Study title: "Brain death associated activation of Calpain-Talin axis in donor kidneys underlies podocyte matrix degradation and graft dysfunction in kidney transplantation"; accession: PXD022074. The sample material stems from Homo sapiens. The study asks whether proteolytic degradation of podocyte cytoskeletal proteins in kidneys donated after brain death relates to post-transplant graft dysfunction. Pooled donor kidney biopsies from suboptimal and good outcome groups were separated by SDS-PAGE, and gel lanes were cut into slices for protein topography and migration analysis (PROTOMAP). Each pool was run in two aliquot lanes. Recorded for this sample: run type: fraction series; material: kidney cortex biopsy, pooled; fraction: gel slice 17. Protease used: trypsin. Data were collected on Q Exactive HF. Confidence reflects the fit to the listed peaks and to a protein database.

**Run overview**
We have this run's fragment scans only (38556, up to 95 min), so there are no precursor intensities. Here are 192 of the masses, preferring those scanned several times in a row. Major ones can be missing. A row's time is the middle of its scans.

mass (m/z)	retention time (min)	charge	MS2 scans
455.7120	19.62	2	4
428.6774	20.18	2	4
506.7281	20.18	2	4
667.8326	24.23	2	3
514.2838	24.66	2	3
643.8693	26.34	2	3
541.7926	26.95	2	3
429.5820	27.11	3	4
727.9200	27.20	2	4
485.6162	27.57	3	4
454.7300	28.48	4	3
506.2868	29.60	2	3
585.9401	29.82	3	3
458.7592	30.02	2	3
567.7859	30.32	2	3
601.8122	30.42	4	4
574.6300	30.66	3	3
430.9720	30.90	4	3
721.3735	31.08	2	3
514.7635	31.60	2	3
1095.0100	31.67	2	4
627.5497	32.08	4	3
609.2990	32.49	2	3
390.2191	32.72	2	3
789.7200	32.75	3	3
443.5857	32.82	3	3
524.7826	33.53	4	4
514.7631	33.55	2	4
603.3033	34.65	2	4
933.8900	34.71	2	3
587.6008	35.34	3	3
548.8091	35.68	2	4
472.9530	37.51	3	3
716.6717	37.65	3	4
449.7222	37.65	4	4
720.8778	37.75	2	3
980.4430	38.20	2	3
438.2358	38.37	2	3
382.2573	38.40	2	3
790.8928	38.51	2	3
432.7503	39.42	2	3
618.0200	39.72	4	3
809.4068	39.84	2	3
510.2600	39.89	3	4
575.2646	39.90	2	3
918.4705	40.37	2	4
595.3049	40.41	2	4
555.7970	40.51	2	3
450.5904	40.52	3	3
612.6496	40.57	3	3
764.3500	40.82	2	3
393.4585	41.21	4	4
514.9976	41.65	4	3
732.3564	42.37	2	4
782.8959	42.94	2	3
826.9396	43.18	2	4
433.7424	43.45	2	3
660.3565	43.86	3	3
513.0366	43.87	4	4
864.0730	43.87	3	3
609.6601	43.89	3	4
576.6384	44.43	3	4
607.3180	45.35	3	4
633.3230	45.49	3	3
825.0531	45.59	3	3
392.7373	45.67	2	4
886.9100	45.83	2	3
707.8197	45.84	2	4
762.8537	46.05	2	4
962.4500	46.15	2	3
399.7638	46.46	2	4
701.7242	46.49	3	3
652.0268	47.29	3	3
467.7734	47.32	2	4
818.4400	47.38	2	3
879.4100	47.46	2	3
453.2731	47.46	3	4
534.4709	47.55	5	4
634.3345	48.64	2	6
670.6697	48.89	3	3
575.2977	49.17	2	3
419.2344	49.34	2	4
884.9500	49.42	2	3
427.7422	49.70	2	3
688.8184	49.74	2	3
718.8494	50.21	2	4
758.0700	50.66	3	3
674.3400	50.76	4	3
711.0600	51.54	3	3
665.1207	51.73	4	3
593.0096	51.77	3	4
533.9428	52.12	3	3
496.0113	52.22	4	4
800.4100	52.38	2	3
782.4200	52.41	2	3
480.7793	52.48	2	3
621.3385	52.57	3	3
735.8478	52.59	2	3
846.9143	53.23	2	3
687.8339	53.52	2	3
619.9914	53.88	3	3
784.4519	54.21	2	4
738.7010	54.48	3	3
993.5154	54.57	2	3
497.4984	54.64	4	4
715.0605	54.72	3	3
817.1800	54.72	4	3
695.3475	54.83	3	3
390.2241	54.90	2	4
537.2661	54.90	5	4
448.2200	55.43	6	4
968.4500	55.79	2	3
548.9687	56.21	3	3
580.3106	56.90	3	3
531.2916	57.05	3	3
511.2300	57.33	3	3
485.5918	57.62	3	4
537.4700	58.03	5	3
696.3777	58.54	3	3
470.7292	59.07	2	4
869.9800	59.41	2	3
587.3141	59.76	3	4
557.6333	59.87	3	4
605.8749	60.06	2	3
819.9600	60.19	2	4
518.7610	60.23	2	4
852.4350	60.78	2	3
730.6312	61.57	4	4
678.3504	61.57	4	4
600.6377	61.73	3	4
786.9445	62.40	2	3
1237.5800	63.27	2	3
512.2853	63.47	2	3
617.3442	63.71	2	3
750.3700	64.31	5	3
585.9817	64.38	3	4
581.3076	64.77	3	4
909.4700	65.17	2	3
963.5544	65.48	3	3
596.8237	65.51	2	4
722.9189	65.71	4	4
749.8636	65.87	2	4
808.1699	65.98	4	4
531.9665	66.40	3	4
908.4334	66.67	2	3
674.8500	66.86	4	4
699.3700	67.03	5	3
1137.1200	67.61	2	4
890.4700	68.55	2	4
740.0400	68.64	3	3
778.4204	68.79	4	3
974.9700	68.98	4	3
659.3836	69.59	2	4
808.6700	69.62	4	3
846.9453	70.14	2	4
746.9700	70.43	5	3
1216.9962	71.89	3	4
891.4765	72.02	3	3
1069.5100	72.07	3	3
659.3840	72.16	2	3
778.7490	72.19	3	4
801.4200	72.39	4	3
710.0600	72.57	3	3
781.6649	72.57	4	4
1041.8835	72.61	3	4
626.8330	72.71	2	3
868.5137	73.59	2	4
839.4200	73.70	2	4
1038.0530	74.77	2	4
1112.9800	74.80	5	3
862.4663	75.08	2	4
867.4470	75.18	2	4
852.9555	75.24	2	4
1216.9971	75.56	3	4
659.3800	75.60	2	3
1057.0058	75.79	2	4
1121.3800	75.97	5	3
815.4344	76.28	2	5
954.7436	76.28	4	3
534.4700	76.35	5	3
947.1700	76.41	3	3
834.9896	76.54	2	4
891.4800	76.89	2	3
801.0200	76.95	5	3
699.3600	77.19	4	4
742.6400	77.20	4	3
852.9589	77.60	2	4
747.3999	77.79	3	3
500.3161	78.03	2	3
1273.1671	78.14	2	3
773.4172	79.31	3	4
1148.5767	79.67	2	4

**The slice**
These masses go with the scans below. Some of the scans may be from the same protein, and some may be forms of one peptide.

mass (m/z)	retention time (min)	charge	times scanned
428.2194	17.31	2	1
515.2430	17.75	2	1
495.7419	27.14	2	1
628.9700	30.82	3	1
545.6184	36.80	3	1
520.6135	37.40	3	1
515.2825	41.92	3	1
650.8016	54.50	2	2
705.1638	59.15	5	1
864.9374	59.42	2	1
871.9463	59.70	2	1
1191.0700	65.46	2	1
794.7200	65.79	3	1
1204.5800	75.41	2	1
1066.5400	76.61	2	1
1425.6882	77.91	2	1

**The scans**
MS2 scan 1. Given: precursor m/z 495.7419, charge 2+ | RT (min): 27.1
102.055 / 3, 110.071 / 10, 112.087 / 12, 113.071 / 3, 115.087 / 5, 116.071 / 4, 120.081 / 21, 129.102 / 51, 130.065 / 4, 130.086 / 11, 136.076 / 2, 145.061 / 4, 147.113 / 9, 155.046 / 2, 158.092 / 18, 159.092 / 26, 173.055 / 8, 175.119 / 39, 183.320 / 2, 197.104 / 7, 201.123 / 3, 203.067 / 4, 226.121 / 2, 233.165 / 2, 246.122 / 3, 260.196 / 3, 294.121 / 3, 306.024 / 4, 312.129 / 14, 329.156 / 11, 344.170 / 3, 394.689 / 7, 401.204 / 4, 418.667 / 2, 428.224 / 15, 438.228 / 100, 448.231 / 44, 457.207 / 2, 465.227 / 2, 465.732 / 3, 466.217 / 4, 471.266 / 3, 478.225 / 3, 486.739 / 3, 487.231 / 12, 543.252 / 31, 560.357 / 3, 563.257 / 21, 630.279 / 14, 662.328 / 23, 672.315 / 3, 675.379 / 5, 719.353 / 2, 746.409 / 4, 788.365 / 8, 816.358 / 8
Candidate: DGRVDSWR (prob. 99%)
Marked peaks:
112.087: imm(R-NH3)
145.061: a2
155.046: b2-H2O
158.092: y1-NH3
159.092: imm(W)
173.055: b2
175.119: y1
203.067: internal DS
312.129: b3-NH3
329.156: b3
344.170: y2-NH3
401.204: y6-NH3++
428.224: b4
438.228: y7++
448.231: y3
486.739: precursor-H2O++
487.231: precursor-NH3++
543.252: b5
563.257: y4
630.279: b6
662.328: y5
788.365: a7
816.358: b7

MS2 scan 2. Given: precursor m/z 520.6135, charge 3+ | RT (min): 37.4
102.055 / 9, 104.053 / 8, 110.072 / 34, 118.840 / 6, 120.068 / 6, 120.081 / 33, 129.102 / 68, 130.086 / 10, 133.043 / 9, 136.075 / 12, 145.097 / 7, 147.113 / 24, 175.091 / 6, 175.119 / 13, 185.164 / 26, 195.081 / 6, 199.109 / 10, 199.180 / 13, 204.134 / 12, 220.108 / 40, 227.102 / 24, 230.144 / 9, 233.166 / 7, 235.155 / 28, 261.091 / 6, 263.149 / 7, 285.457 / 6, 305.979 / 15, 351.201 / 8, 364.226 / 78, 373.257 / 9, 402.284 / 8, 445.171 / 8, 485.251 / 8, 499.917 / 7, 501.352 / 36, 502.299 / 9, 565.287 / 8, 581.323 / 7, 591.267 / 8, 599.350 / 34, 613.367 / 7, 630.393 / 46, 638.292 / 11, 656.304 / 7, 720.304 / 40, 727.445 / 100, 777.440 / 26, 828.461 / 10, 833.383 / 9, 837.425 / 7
Candidate: KM(ox)WEELPEVVRK (prob. 99%)
Marked peaks:
102.055: imm(E)
104.053: imm(M)
129.102: y1-H2O
130.086: y1-NH3
147.113: y1
364.226: y6++
402.284: y3
445.171: internal WEE
501.352: y4
591.267: b4
613.367: y5-NH3
630.393: y5
656.304: b5-CH4SO
720.304: b5
727.445: y6
833.383: b6

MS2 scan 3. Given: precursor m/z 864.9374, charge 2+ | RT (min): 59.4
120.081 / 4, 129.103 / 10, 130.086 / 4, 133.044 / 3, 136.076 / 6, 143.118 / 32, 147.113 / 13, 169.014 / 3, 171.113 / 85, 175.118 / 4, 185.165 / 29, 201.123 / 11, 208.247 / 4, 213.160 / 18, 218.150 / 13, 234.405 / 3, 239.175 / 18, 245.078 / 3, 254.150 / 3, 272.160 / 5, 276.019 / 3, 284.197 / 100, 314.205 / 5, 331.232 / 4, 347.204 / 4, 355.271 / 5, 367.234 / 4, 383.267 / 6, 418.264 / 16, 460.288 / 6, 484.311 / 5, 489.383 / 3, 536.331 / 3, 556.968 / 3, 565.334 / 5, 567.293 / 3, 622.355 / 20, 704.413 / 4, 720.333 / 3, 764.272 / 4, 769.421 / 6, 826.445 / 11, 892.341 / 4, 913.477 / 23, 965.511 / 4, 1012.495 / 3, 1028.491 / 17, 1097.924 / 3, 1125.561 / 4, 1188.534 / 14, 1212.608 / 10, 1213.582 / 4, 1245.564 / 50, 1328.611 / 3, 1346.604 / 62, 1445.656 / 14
Candidate: AVLVTGC(cam)DSGFGFSLAK (prob. 99%)
Marked peaks:
120.081: imm(F)
129.103: y1-H2O
130.086: y1-NH3
133.044: imm(C(cam))
143.118: a2
147.113: y1
171.113: b2
185.165: internal VL-CO
201.123: y2-NH3
213.160: internal VL
218.150: y2
254.150: internal SLA-H2O
272.160: internal SLA
284.197: b3
314.205: y3-NH3
331.232: y3
355.271: a4
383.267: b4
418.264: y4
484.311: b5
565.334: y5
622.355: y6
769.421: y7
826.445: y8
913.477: y9
1188.534: y11
1245.564: y12
1346.604: y13

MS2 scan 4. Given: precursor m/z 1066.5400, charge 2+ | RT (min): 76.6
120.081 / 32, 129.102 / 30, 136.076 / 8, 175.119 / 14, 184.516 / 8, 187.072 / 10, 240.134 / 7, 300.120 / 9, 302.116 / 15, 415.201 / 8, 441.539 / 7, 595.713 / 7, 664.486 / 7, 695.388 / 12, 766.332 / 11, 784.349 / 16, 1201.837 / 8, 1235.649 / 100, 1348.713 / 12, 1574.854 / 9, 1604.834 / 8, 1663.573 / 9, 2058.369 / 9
Candidate: (+26)-M(ox)QIMTHLPGAISDMIYIR (prob. 40%)
Marked peaks:
136.076: imm(Y)
175.119: y1
302.116: b2
415.201: b3
695.388: y5
766.332: b6-H2O
784.349: b6
1348.713: y12

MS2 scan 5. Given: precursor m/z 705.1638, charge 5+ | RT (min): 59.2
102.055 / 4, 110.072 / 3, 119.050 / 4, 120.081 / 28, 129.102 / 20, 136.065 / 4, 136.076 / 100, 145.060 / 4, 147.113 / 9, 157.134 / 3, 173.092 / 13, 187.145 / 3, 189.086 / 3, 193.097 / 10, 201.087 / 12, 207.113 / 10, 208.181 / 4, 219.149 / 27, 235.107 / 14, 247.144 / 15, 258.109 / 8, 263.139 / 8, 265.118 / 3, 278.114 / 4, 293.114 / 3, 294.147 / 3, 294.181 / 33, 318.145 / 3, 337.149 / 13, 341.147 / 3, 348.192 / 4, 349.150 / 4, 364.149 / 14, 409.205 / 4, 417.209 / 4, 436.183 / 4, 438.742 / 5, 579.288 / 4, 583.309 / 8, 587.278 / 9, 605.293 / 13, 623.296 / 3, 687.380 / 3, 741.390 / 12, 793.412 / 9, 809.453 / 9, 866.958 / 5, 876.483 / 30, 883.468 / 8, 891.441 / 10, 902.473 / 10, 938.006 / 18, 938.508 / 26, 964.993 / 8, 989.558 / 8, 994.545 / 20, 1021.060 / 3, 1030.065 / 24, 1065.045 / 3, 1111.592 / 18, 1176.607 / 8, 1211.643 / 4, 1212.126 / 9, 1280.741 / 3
Candidate: VFTSSTISGGYAEYALAADHTVYKLPEKLDFK (prob. 99%)
Marked peaks:
102.055: imm(E)
110.072: imm(H)
120.081: imm(F)
129.102: y1-H2O
136.076: imm(Y)
145.060: internal SG
147.113: y1
173.092: internal AE-CO
189.086: internal TS
201.087: internal AE
207.113: internal YA-CO
219.149: a2
235.107: internal YA
247.144: b2
258.109: internal AAD
263.139: internal VY
265.118: internal EY-CO
278.114: internal GGY
293.114: internal EY
294.181: y2
348.192: b3
349.150: internal GGYA
364.149: internal YAE
409.205: y3
417.209: b4-H2O
438.742: y7++
583.309: internal PEKLD
605.293: b6-H2O
623.296: b6
741.390: y19+++
809.453: y13++
866.958: y14++
876.483: y7
902.473: y15++
938.006: y16++
938.508: y16++ isotope
989.558: y8
994.545: y17++
1021.060: y18-H2O++
1030.065: y18++
1111.592: y19++
1211.643: y21++
1280.741: y10

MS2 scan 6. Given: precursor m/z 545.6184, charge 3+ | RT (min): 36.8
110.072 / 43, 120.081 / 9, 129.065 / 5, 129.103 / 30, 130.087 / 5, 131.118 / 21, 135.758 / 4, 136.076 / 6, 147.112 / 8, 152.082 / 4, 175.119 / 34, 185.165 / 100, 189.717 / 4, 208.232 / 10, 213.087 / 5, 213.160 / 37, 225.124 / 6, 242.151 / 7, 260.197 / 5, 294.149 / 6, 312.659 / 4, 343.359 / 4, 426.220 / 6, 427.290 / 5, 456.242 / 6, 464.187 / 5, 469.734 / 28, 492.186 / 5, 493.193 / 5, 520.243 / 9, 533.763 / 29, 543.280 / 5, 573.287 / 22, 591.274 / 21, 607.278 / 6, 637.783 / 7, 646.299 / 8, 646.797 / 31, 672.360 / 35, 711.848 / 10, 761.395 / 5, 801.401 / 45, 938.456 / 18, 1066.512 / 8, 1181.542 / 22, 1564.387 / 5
Candidate: IVLQN(deam)GAHEVFNHR (prob. 99%)
Marked peaks:
110.072: imm(H)
120.081: imm(F)
129.065: internal GA
175.119: y1
185.165: a2
213.160: b2
242.151: internal LQ
426.220: y3
456.242: internal VLQN(deam)
469.734: y7++
533.763: y9++
573.287: y4
591.274: y10++
646.299: y11-H2O++
646.797: y11-NH3++
672.360: y5
711.848: y12++
801.401: y6
938.456: y7
1066.512: y9
1181.542: y10

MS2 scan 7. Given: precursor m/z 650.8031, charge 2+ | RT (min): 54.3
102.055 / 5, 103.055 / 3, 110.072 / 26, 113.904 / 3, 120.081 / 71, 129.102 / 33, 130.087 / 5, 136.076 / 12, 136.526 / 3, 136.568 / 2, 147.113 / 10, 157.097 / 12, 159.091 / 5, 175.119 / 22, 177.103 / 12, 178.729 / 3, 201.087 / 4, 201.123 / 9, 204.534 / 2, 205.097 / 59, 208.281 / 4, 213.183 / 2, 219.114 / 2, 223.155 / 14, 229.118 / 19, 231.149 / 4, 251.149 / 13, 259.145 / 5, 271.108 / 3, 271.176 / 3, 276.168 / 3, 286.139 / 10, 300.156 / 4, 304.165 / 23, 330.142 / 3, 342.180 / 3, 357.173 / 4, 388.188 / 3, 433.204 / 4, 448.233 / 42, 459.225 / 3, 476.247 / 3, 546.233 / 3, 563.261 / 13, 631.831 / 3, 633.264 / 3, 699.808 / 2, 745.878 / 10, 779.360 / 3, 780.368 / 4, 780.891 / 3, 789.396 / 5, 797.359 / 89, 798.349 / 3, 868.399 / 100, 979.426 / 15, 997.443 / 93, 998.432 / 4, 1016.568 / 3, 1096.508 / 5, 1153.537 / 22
Candidate: FGVEAFSDC(cam)LR (prob. 99%)
Marked peaks:
102.055: imm(E)
120.081: imm(F)
129.102: internal GV-CO
157.097: internal GV
175.119: y1
177.103: a2
201.087: internal EA
201.123: internal VE-CO
205.097: b2
219.114: internal AF
229.118: internal VE
271.176: y2-NH3
276.168: a3
286.139: internal GVE
300.156: internal VEA
304.165: b3
433.204: b4
448.233: y3
546.233: y4-NH3
563.261: y4
633.264: y5-NH3
797.359: y6
868.399: y7
979.426: y8-H2O
997.443: y8
1096.508: y9
1153.537: y10

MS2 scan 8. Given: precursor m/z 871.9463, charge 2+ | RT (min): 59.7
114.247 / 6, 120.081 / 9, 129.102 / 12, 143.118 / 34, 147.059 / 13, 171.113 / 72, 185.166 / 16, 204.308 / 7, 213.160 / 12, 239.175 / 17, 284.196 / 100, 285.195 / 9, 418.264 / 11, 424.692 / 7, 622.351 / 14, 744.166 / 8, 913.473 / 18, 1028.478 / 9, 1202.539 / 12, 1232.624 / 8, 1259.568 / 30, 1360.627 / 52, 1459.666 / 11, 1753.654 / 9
Candidate: none found

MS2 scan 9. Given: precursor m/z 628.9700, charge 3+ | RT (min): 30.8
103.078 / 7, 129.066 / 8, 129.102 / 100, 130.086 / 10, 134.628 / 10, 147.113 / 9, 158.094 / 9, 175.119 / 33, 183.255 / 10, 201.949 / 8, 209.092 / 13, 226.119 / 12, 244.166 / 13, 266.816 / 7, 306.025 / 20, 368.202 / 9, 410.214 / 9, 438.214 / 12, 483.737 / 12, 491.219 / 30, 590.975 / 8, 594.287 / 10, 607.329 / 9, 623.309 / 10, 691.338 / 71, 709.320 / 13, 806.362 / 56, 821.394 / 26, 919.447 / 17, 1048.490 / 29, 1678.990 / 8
Candidate: DKGHDGVKELDSLNSDR (prob. 90%)
Marked peaks:
158.094: y1-NH3
175.119: y1
226.119: b2-H2O
410.214: b8-H2O++
438.214: b4
483.737: b9++
491.219: y4
691.338: y6
709.320: b7
806.362: y7
821.394: y15++
919.447: y8
1048.490: y9

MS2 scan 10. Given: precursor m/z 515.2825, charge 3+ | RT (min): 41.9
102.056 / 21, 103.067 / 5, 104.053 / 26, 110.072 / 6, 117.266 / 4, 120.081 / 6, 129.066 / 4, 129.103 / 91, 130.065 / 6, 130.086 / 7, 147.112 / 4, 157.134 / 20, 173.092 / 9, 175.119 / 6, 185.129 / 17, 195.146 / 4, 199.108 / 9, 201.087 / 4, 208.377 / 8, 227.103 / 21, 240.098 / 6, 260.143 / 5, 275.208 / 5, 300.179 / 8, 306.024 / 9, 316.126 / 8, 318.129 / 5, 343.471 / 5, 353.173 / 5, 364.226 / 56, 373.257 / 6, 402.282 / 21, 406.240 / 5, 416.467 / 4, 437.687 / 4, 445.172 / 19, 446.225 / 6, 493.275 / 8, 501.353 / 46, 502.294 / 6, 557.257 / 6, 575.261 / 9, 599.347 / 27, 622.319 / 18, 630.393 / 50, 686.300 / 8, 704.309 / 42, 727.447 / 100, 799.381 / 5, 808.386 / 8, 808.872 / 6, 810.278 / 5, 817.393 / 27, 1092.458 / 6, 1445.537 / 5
Against scan 2, the neutral mass is about 15.99 Da lighter. Shared peaks include that scan's y1, y3, y4, y5, y6 and y6++. Moved by the same mass: that scan's b4 to 575.261, b5 to 704.309, b6 to 817.393.
Candidate: KMWEELPEVVRK (prob. 99%)
Marked peaks:
102.056: imm(E)
104.053: imm(M)
129.103: y1-H2O
130.086: y1-NH3
147.112: y1
199.108: internal PE-CO
227.103: internal PE
260.143: b2
318.129: internal MW
364.226: y6++
402.282: y3
445.172: internal WEE
446.225: b3
501.353: y4
557.257: b4-H2O
575.261: b4
630.393: y5
686.300: b5-H2O
704.309: b5
727.447: y6
799.381: b6-H2O
817.393: b6

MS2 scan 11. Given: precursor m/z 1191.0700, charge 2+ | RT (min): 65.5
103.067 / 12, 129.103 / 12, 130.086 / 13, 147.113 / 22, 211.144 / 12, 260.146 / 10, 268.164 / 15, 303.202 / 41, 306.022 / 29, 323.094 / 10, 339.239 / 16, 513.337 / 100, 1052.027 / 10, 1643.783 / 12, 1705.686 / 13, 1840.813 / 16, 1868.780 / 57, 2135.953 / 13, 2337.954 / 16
Candidate: FGVEAFSDC(cam)LRYEMYPLGVK (prob. 90%)
Marked peaks:
129.103: y1-H2O
130.086: y1-NH3
147.113: y1
211.144: internal PL
268.164: internal PLG
303.202: y3
513.337: y5
1643.783: y13
1868.780: b15
2135.953: b18

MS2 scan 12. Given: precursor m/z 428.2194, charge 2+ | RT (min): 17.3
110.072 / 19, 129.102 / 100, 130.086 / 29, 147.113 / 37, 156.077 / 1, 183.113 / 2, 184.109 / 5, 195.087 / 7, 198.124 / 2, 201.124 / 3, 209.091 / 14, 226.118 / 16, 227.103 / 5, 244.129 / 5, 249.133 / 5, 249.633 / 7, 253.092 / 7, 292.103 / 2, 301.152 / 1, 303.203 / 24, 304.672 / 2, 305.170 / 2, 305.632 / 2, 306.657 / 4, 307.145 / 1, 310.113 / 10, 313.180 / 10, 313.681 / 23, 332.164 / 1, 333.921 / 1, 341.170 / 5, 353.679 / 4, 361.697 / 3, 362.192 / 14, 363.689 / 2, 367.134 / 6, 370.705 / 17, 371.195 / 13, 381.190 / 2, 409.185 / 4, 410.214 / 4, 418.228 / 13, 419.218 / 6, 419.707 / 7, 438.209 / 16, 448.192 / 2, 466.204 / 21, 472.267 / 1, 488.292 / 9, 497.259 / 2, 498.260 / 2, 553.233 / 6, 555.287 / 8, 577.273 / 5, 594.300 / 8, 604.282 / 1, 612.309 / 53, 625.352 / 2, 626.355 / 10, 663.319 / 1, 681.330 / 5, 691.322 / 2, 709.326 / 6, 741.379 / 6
Relative to scan 9, this peptide measures about 1029.46 Da lighter. The peaks in common include scan 9's b4 and b7. Moved by the same mass, divided by the ion's charge: that scan's y15++ to 306.657 (y6++ here).
Candidate: DKGHDGVK (prob. 99%)
Marked peaks:
110.072: imm(H)
129.102: y1-H2O
130.086: y1-NH3
147.113: y1
195.087: internal GH
226.118: b2-H2O
227.103: b2-NH3
244.129: b2
253.092: internal HD
301.152: b3
303.203: y3
305.632: b6++
306.657: y6++
310.113: internal GHD
361.697: y7-H2O++
362.192: y7-NH3++
367.134: internal GHDG
370.705: y7++
409.185: internal HDGV
410.214: a4
418.228: y4
419.218: precursor-H2O++
419.707: precursor-NH3++
438.209: b4
553.233: b5
555.287: y5
594.300: y6-H2O
612.309: y6
681.330: a7
709.326: b7

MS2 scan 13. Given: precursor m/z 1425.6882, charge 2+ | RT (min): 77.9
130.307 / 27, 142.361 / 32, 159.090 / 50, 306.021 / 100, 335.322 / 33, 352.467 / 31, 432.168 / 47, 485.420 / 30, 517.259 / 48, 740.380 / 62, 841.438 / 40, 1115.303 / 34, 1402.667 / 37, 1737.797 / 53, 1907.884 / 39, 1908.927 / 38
Candidate: GMWGLVNNAGISTFGEVEFTSLETYK (prob. 60%)
Marked peaks:
159.090: imm(W)
432.168: b4
740.380: y6
1402.667: y12

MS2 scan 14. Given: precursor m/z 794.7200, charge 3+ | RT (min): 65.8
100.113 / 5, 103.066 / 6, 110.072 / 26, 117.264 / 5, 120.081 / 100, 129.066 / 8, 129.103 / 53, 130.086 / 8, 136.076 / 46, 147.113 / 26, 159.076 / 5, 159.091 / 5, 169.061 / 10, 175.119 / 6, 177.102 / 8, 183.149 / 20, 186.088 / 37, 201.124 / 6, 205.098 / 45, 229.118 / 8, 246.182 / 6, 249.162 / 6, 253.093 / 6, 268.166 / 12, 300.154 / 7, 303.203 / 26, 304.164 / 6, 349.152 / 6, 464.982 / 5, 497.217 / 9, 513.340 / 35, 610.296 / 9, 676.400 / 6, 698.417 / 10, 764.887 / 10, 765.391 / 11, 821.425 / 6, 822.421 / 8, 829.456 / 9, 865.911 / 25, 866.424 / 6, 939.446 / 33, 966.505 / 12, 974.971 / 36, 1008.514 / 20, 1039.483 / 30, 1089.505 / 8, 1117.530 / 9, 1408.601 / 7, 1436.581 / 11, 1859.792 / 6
Candidate: FGVEAFSDC(cam)LRYEMYPLGVK isolated at M+1 (prob. 99%)
Marked peaks:
120.081: imm(F)
129.103: y1-H2O
130.086: y1-NH3
136.076: imm(Y)
147.113: y1
177.102: a2
201.124: internal VE-CO
205.098: b2
229.118: internal VE
246.182: y2
268.166: internal PLG
300.154: internal VEA
303.203: y3
304.164: b3
513.340: y5
676.400: y6
764.887: y12++
765.391: y12++ isotope
865.911: y14++
939.446: y15++
974.971: y16++
1039.483: y17++
1117.530: y19++

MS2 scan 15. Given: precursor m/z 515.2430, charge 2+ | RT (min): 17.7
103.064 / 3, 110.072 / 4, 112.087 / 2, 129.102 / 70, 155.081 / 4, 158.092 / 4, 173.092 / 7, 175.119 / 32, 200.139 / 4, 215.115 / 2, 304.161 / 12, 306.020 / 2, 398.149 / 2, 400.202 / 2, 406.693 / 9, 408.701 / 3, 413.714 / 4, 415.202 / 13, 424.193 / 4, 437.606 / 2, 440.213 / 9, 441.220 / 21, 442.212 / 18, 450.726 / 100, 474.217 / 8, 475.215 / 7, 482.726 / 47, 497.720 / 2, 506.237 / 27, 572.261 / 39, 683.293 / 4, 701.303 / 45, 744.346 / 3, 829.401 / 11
Candidate: EAKEMHER (prob. 99%)
Marked peaks:
110.072: imm(H)
112.087: imm(R-NH3)
158.092: y1-NH3
173.092: a2
175.119: y1
200.139: internal AK
304.161: y2
398.149: internal EMH
406.693: y6-NH3++
415.202: y6++
424.193: y3-NH3
440.213: b4-H2O
441.220: y3
442.212: y7-NH3++
450.726: y7++
506.237: precursor-H2O++
572.261: y4
683.293: y5-H2O
701.303: y5
829.401: y6

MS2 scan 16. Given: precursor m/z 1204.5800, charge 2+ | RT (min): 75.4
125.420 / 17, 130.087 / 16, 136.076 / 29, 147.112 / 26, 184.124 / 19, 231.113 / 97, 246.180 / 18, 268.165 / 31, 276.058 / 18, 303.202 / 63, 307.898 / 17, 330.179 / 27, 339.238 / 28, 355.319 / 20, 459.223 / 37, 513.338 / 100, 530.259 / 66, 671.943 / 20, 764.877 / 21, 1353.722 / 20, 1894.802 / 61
Candidate: unassigned

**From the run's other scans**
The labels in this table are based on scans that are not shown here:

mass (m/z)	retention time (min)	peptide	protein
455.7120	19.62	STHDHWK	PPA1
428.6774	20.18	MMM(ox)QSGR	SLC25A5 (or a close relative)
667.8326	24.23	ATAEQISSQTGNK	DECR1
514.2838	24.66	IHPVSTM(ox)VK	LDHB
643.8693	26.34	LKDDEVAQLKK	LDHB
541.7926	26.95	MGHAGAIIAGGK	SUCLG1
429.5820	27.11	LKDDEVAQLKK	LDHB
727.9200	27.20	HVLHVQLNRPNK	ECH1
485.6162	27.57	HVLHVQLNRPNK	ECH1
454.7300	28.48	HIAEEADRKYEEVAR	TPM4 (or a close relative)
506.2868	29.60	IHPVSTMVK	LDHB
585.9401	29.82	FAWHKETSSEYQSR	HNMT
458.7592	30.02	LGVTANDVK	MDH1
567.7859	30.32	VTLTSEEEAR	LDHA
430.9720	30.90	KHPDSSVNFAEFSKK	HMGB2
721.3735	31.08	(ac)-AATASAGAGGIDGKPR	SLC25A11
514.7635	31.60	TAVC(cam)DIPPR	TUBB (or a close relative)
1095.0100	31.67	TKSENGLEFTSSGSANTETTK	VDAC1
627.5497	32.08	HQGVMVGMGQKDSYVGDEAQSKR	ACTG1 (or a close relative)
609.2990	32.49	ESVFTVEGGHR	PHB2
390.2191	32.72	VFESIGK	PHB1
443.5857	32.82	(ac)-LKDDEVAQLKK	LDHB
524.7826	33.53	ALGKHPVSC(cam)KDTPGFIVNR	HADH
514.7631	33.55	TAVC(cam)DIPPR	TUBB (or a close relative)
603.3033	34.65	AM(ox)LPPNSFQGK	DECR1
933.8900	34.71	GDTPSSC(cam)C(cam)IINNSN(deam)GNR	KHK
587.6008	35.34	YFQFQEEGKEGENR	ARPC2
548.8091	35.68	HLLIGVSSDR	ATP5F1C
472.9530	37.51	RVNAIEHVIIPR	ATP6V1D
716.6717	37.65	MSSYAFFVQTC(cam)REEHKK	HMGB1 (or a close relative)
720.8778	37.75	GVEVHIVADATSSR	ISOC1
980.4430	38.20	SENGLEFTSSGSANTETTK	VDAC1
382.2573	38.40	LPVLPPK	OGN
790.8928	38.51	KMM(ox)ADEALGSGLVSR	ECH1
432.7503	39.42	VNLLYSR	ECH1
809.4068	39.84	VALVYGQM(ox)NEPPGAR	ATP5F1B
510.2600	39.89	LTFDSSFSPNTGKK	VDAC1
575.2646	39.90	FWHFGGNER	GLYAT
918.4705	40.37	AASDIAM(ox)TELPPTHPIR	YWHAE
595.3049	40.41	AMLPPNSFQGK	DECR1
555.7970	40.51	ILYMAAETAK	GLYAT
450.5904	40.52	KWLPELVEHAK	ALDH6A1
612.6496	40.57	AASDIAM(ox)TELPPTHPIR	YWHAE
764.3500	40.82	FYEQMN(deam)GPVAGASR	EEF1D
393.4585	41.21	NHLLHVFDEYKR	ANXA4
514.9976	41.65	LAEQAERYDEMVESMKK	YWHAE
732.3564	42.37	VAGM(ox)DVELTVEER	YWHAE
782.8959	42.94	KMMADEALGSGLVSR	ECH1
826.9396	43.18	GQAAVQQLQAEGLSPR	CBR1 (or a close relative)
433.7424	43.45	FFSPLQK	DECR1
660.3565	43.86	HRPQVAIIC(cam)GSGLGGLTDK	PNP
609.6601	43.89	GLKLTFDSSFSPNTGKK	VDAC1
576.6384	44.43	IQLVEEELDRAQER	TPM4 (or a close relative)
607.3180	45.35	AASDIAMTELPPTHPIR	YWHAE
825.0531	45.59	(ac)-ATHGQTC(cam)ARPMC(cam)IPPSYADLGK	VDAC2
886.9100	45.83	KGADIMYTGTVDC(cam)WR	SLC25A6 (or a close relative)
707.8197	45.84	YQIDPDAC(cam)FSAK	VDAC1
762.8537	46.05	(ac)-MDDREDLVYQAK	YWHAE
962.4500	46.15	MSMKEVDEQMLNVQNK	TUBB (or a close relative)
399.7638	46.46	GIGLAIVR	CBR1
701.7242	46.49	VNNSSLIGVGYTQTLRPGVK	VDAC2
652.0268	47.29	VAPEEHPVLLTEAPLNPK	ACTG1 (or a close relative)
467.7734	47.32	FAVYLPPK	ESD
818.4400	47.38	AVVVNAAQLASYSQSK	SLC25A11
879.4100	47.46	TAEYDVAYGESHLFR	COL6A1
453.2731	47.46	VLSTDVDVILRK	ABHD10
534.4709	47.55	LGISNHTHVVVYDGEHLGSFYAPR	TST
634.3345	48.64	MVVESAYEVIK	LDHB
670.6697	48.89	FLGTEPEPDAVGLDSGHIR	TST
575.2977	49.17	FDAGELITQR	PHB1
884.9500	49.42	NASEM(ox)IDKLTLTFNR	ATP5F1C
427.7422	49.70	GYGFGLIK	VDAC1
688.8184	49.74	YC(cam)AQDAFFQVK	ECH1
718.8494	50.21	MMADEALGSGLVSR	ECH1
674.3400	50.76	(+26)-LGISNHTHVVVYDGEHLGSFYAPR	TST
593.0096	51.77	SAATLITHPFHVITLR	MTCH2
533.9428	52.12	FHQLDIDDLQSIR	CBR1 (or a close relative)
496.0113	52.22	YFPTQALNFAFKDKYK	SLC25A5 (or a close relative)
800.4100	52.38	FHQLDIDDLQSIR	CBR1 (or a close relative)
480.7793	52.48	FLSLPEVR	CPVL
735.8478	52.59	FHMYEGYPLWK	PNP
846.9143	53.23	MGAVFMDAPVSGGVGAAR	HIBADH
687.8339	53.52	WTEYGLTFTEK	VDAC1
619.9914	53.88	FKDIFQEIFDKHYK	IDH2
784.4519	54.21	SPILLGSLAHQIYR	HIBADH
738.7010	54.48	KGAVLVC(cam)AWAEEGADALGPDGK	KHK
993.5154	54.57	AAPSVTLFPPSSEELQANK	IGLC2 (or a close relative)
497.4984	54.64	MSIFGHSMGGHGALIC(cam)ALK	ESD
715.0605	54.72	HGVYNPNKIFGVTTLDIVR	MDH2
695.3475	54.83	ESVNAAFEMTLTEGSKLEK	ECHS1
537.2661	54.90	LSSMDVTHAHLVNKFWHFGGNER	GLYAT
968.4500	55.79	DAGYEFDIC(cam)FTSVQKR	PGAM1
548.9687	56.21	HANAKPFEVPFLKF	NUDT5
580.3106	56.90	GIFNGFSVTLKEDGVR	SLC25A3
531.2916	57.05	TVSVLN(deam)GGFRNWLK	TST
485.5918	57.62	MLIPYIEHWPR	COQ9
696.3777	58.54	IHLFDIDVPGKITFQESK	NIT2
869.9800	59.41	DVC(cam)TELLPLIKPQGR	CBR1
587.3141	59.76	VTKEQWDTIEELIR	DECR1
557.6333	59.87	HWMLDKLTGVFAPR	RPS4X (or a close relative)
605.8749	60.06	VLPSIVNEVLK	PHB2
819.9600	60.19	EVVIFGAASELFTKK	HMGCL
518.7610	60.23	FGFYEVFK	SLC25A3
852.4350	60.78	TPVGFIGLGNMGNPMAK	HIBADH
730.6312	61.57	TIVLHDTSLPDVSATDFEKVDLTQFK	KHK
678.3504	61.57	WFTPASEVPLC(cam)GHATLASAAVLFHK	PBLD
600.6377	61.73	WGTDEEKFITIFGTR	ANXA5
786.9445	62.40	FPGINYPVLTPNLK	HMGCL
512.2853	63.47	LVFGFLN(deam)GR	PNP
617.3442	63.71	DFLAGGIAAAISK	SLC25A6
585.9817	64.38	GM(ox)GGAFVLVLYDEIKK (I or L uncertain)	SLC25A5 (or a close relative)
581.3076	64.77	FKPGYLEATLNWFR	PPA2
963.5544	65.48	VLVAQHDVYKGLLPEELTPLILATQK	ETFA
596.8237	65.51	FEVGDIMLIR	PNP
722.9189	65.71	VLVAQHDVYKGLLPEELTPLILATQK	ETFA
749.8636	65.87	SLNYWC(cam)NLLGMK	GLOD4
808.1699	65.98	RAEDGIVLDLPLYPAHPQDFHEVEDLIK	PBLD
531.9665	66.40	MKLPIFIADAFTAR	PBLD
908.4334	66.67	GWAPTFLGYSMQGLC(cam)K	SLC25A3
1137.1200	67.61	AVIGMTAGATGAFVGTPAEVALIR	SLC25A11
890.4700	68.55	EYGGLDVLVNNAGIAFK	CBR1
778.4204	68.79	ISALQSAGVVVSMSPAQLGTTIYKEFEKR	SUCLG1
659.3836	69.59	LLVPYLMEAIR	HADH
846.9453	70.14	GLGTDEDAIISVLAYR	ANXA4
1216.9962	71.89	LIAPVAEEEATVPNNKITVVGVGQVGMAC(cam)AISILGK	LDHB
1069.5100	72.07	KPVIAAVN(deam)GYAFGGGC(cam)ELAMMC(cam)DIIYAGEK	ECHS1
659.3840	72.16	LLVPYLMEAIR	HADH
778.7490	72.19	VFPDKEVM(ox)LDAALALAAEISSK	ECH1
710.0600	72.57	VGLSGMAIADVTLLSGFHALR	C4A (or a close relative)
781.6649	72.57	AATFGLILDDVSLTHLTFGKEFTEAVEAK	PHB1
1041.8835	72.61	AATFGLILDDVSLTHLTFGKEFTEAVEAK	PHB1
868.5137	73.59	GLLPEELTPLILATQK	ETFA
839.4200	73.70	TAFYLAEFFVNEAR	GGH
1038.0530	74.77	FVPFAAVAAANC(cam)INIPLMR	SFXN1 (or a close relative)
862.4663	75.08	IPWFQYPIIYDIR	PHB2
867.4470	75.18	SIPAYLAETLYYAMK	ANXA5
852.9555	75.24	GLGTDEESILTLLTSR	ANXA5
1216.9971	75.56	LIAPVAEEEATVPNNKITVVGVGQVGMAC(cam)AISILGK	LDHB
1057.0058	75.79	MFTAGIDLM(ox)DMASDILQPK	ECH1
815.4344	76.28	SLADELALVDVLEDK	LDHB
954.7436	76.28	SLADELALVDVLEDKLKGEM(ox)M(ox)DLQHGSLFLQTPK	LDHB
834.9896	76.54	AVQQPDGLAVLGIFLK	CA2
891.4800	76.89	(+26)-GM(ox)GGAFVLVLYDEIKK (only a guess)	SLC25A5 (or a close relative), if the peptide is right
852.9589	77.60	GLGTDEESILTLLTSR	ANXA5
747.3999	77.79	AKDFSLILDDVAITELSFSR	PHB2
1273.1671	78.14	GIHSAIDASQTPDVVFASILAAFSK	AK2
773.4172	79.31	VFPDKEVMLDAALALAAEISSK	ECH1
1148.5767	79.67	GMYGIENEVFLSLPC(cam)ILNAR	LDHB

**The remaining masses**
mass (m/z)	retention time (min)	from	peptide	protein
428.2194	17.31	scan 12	DKGHDGVK	BDH1
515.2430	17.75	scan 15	EAKEMHER	DNAJC8
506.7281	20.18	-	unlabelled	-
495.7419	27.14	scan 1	DGRVDSWR	DNAJC8
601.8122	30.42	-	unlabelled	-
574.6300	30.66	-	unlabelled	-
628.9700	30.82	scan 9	DKGHDGVKELDSLNSDR	BDH1
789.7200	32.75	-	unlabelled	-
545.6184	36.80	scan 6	IVLQN(deam)GAHEVFNHR	CRYZ
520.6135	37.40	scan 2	KM(ox)WEELPEVVRK	BDH1
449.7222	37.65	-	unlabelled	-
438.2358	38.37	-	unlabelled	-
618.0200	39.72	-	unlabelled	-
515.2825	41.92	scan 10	KMWEELPEVVRK	BDH1
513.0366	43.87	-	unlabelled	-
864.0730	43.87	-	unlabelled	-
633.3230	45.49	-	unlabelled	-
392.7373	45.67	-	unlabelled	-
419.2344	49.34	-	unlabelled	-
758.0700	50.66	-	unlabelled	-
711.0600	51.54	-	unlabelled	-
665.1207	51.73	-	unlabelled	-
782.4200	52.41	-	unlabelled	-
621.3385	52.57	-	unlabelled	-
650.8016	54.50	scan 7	FGVEAFSDC(cam)LR	BDH1
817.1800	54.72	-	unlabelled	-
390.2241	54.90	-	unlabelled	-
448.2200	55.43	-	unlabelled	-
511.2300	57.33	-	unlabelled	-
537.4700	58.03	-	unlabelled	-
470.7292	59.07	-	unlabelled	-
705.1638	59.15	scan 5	VFTSSTISGGYAEYALAADHTVYKLPEKLDFK	CRYZ
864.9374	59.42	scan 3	AVLVTGC(cam)DSGFGFSLAK	BDH1
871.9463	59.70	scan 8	unlabelled	-
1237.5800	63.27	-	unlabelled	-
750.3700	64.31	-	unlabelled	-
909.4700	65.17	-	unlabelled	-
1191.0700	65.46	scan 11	FGVEAFSDC(cam)LRYEMYPLGVK	BDH1
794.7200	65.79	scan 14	FGVEAFSDC(cam)LRYEMYPLGVK isolated at M+1	BDH1
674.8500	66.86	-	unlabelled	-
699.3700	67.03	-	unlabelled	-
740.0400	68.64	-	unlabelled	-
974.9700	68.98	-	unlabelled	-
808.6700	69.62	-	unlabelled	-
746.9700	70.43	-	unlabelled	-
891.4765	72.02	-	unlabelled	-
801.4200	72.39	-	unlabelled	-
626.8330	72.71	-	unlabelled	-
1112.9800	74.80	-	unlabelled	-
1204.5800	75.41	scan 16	unlabelled	-
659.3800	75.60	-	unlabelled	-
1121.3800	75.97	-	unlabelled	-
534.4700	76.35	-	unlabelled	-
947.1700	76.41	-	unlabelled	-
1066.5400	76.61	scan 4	(+26)-M(ox)QIMTHLPGAISDMIYIR (only a guess)	BDH1, if the peptide is right
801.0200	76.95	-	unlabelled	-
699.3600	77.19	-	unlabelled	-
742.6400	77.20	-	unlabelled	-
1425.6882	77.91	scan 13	GMWGLVNNAGISTFGEVEFTSLETYK (uncertain)	BDH1, if the peptide is right
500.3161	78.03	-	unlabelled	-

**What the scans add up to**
- Scans 1 and 15: 2 peptides of DnaJ homolog subfamily C member 8 (DNAJC8, O75937). These scans cover residues 181-188 and 217-224 of its 253 residues.
- Scans 2, 3, 7, 9, 10, 11, 12 and 14: 6 peptides of D-beta-hydroxybutyrate dehydrogenase, mitochondrial (BDH1, Q02338). These scans cover residues 57-73, 90-106, 213-232 and 259-270 of its 343 residues. Scans 4 and 13 may belong here too.
- Scans 5 and 6: 2 peptides of Quinone oxidoreductase (CRYZ, Q08257). These scans cover residues 93-124 and 188-201 of its 329 residues.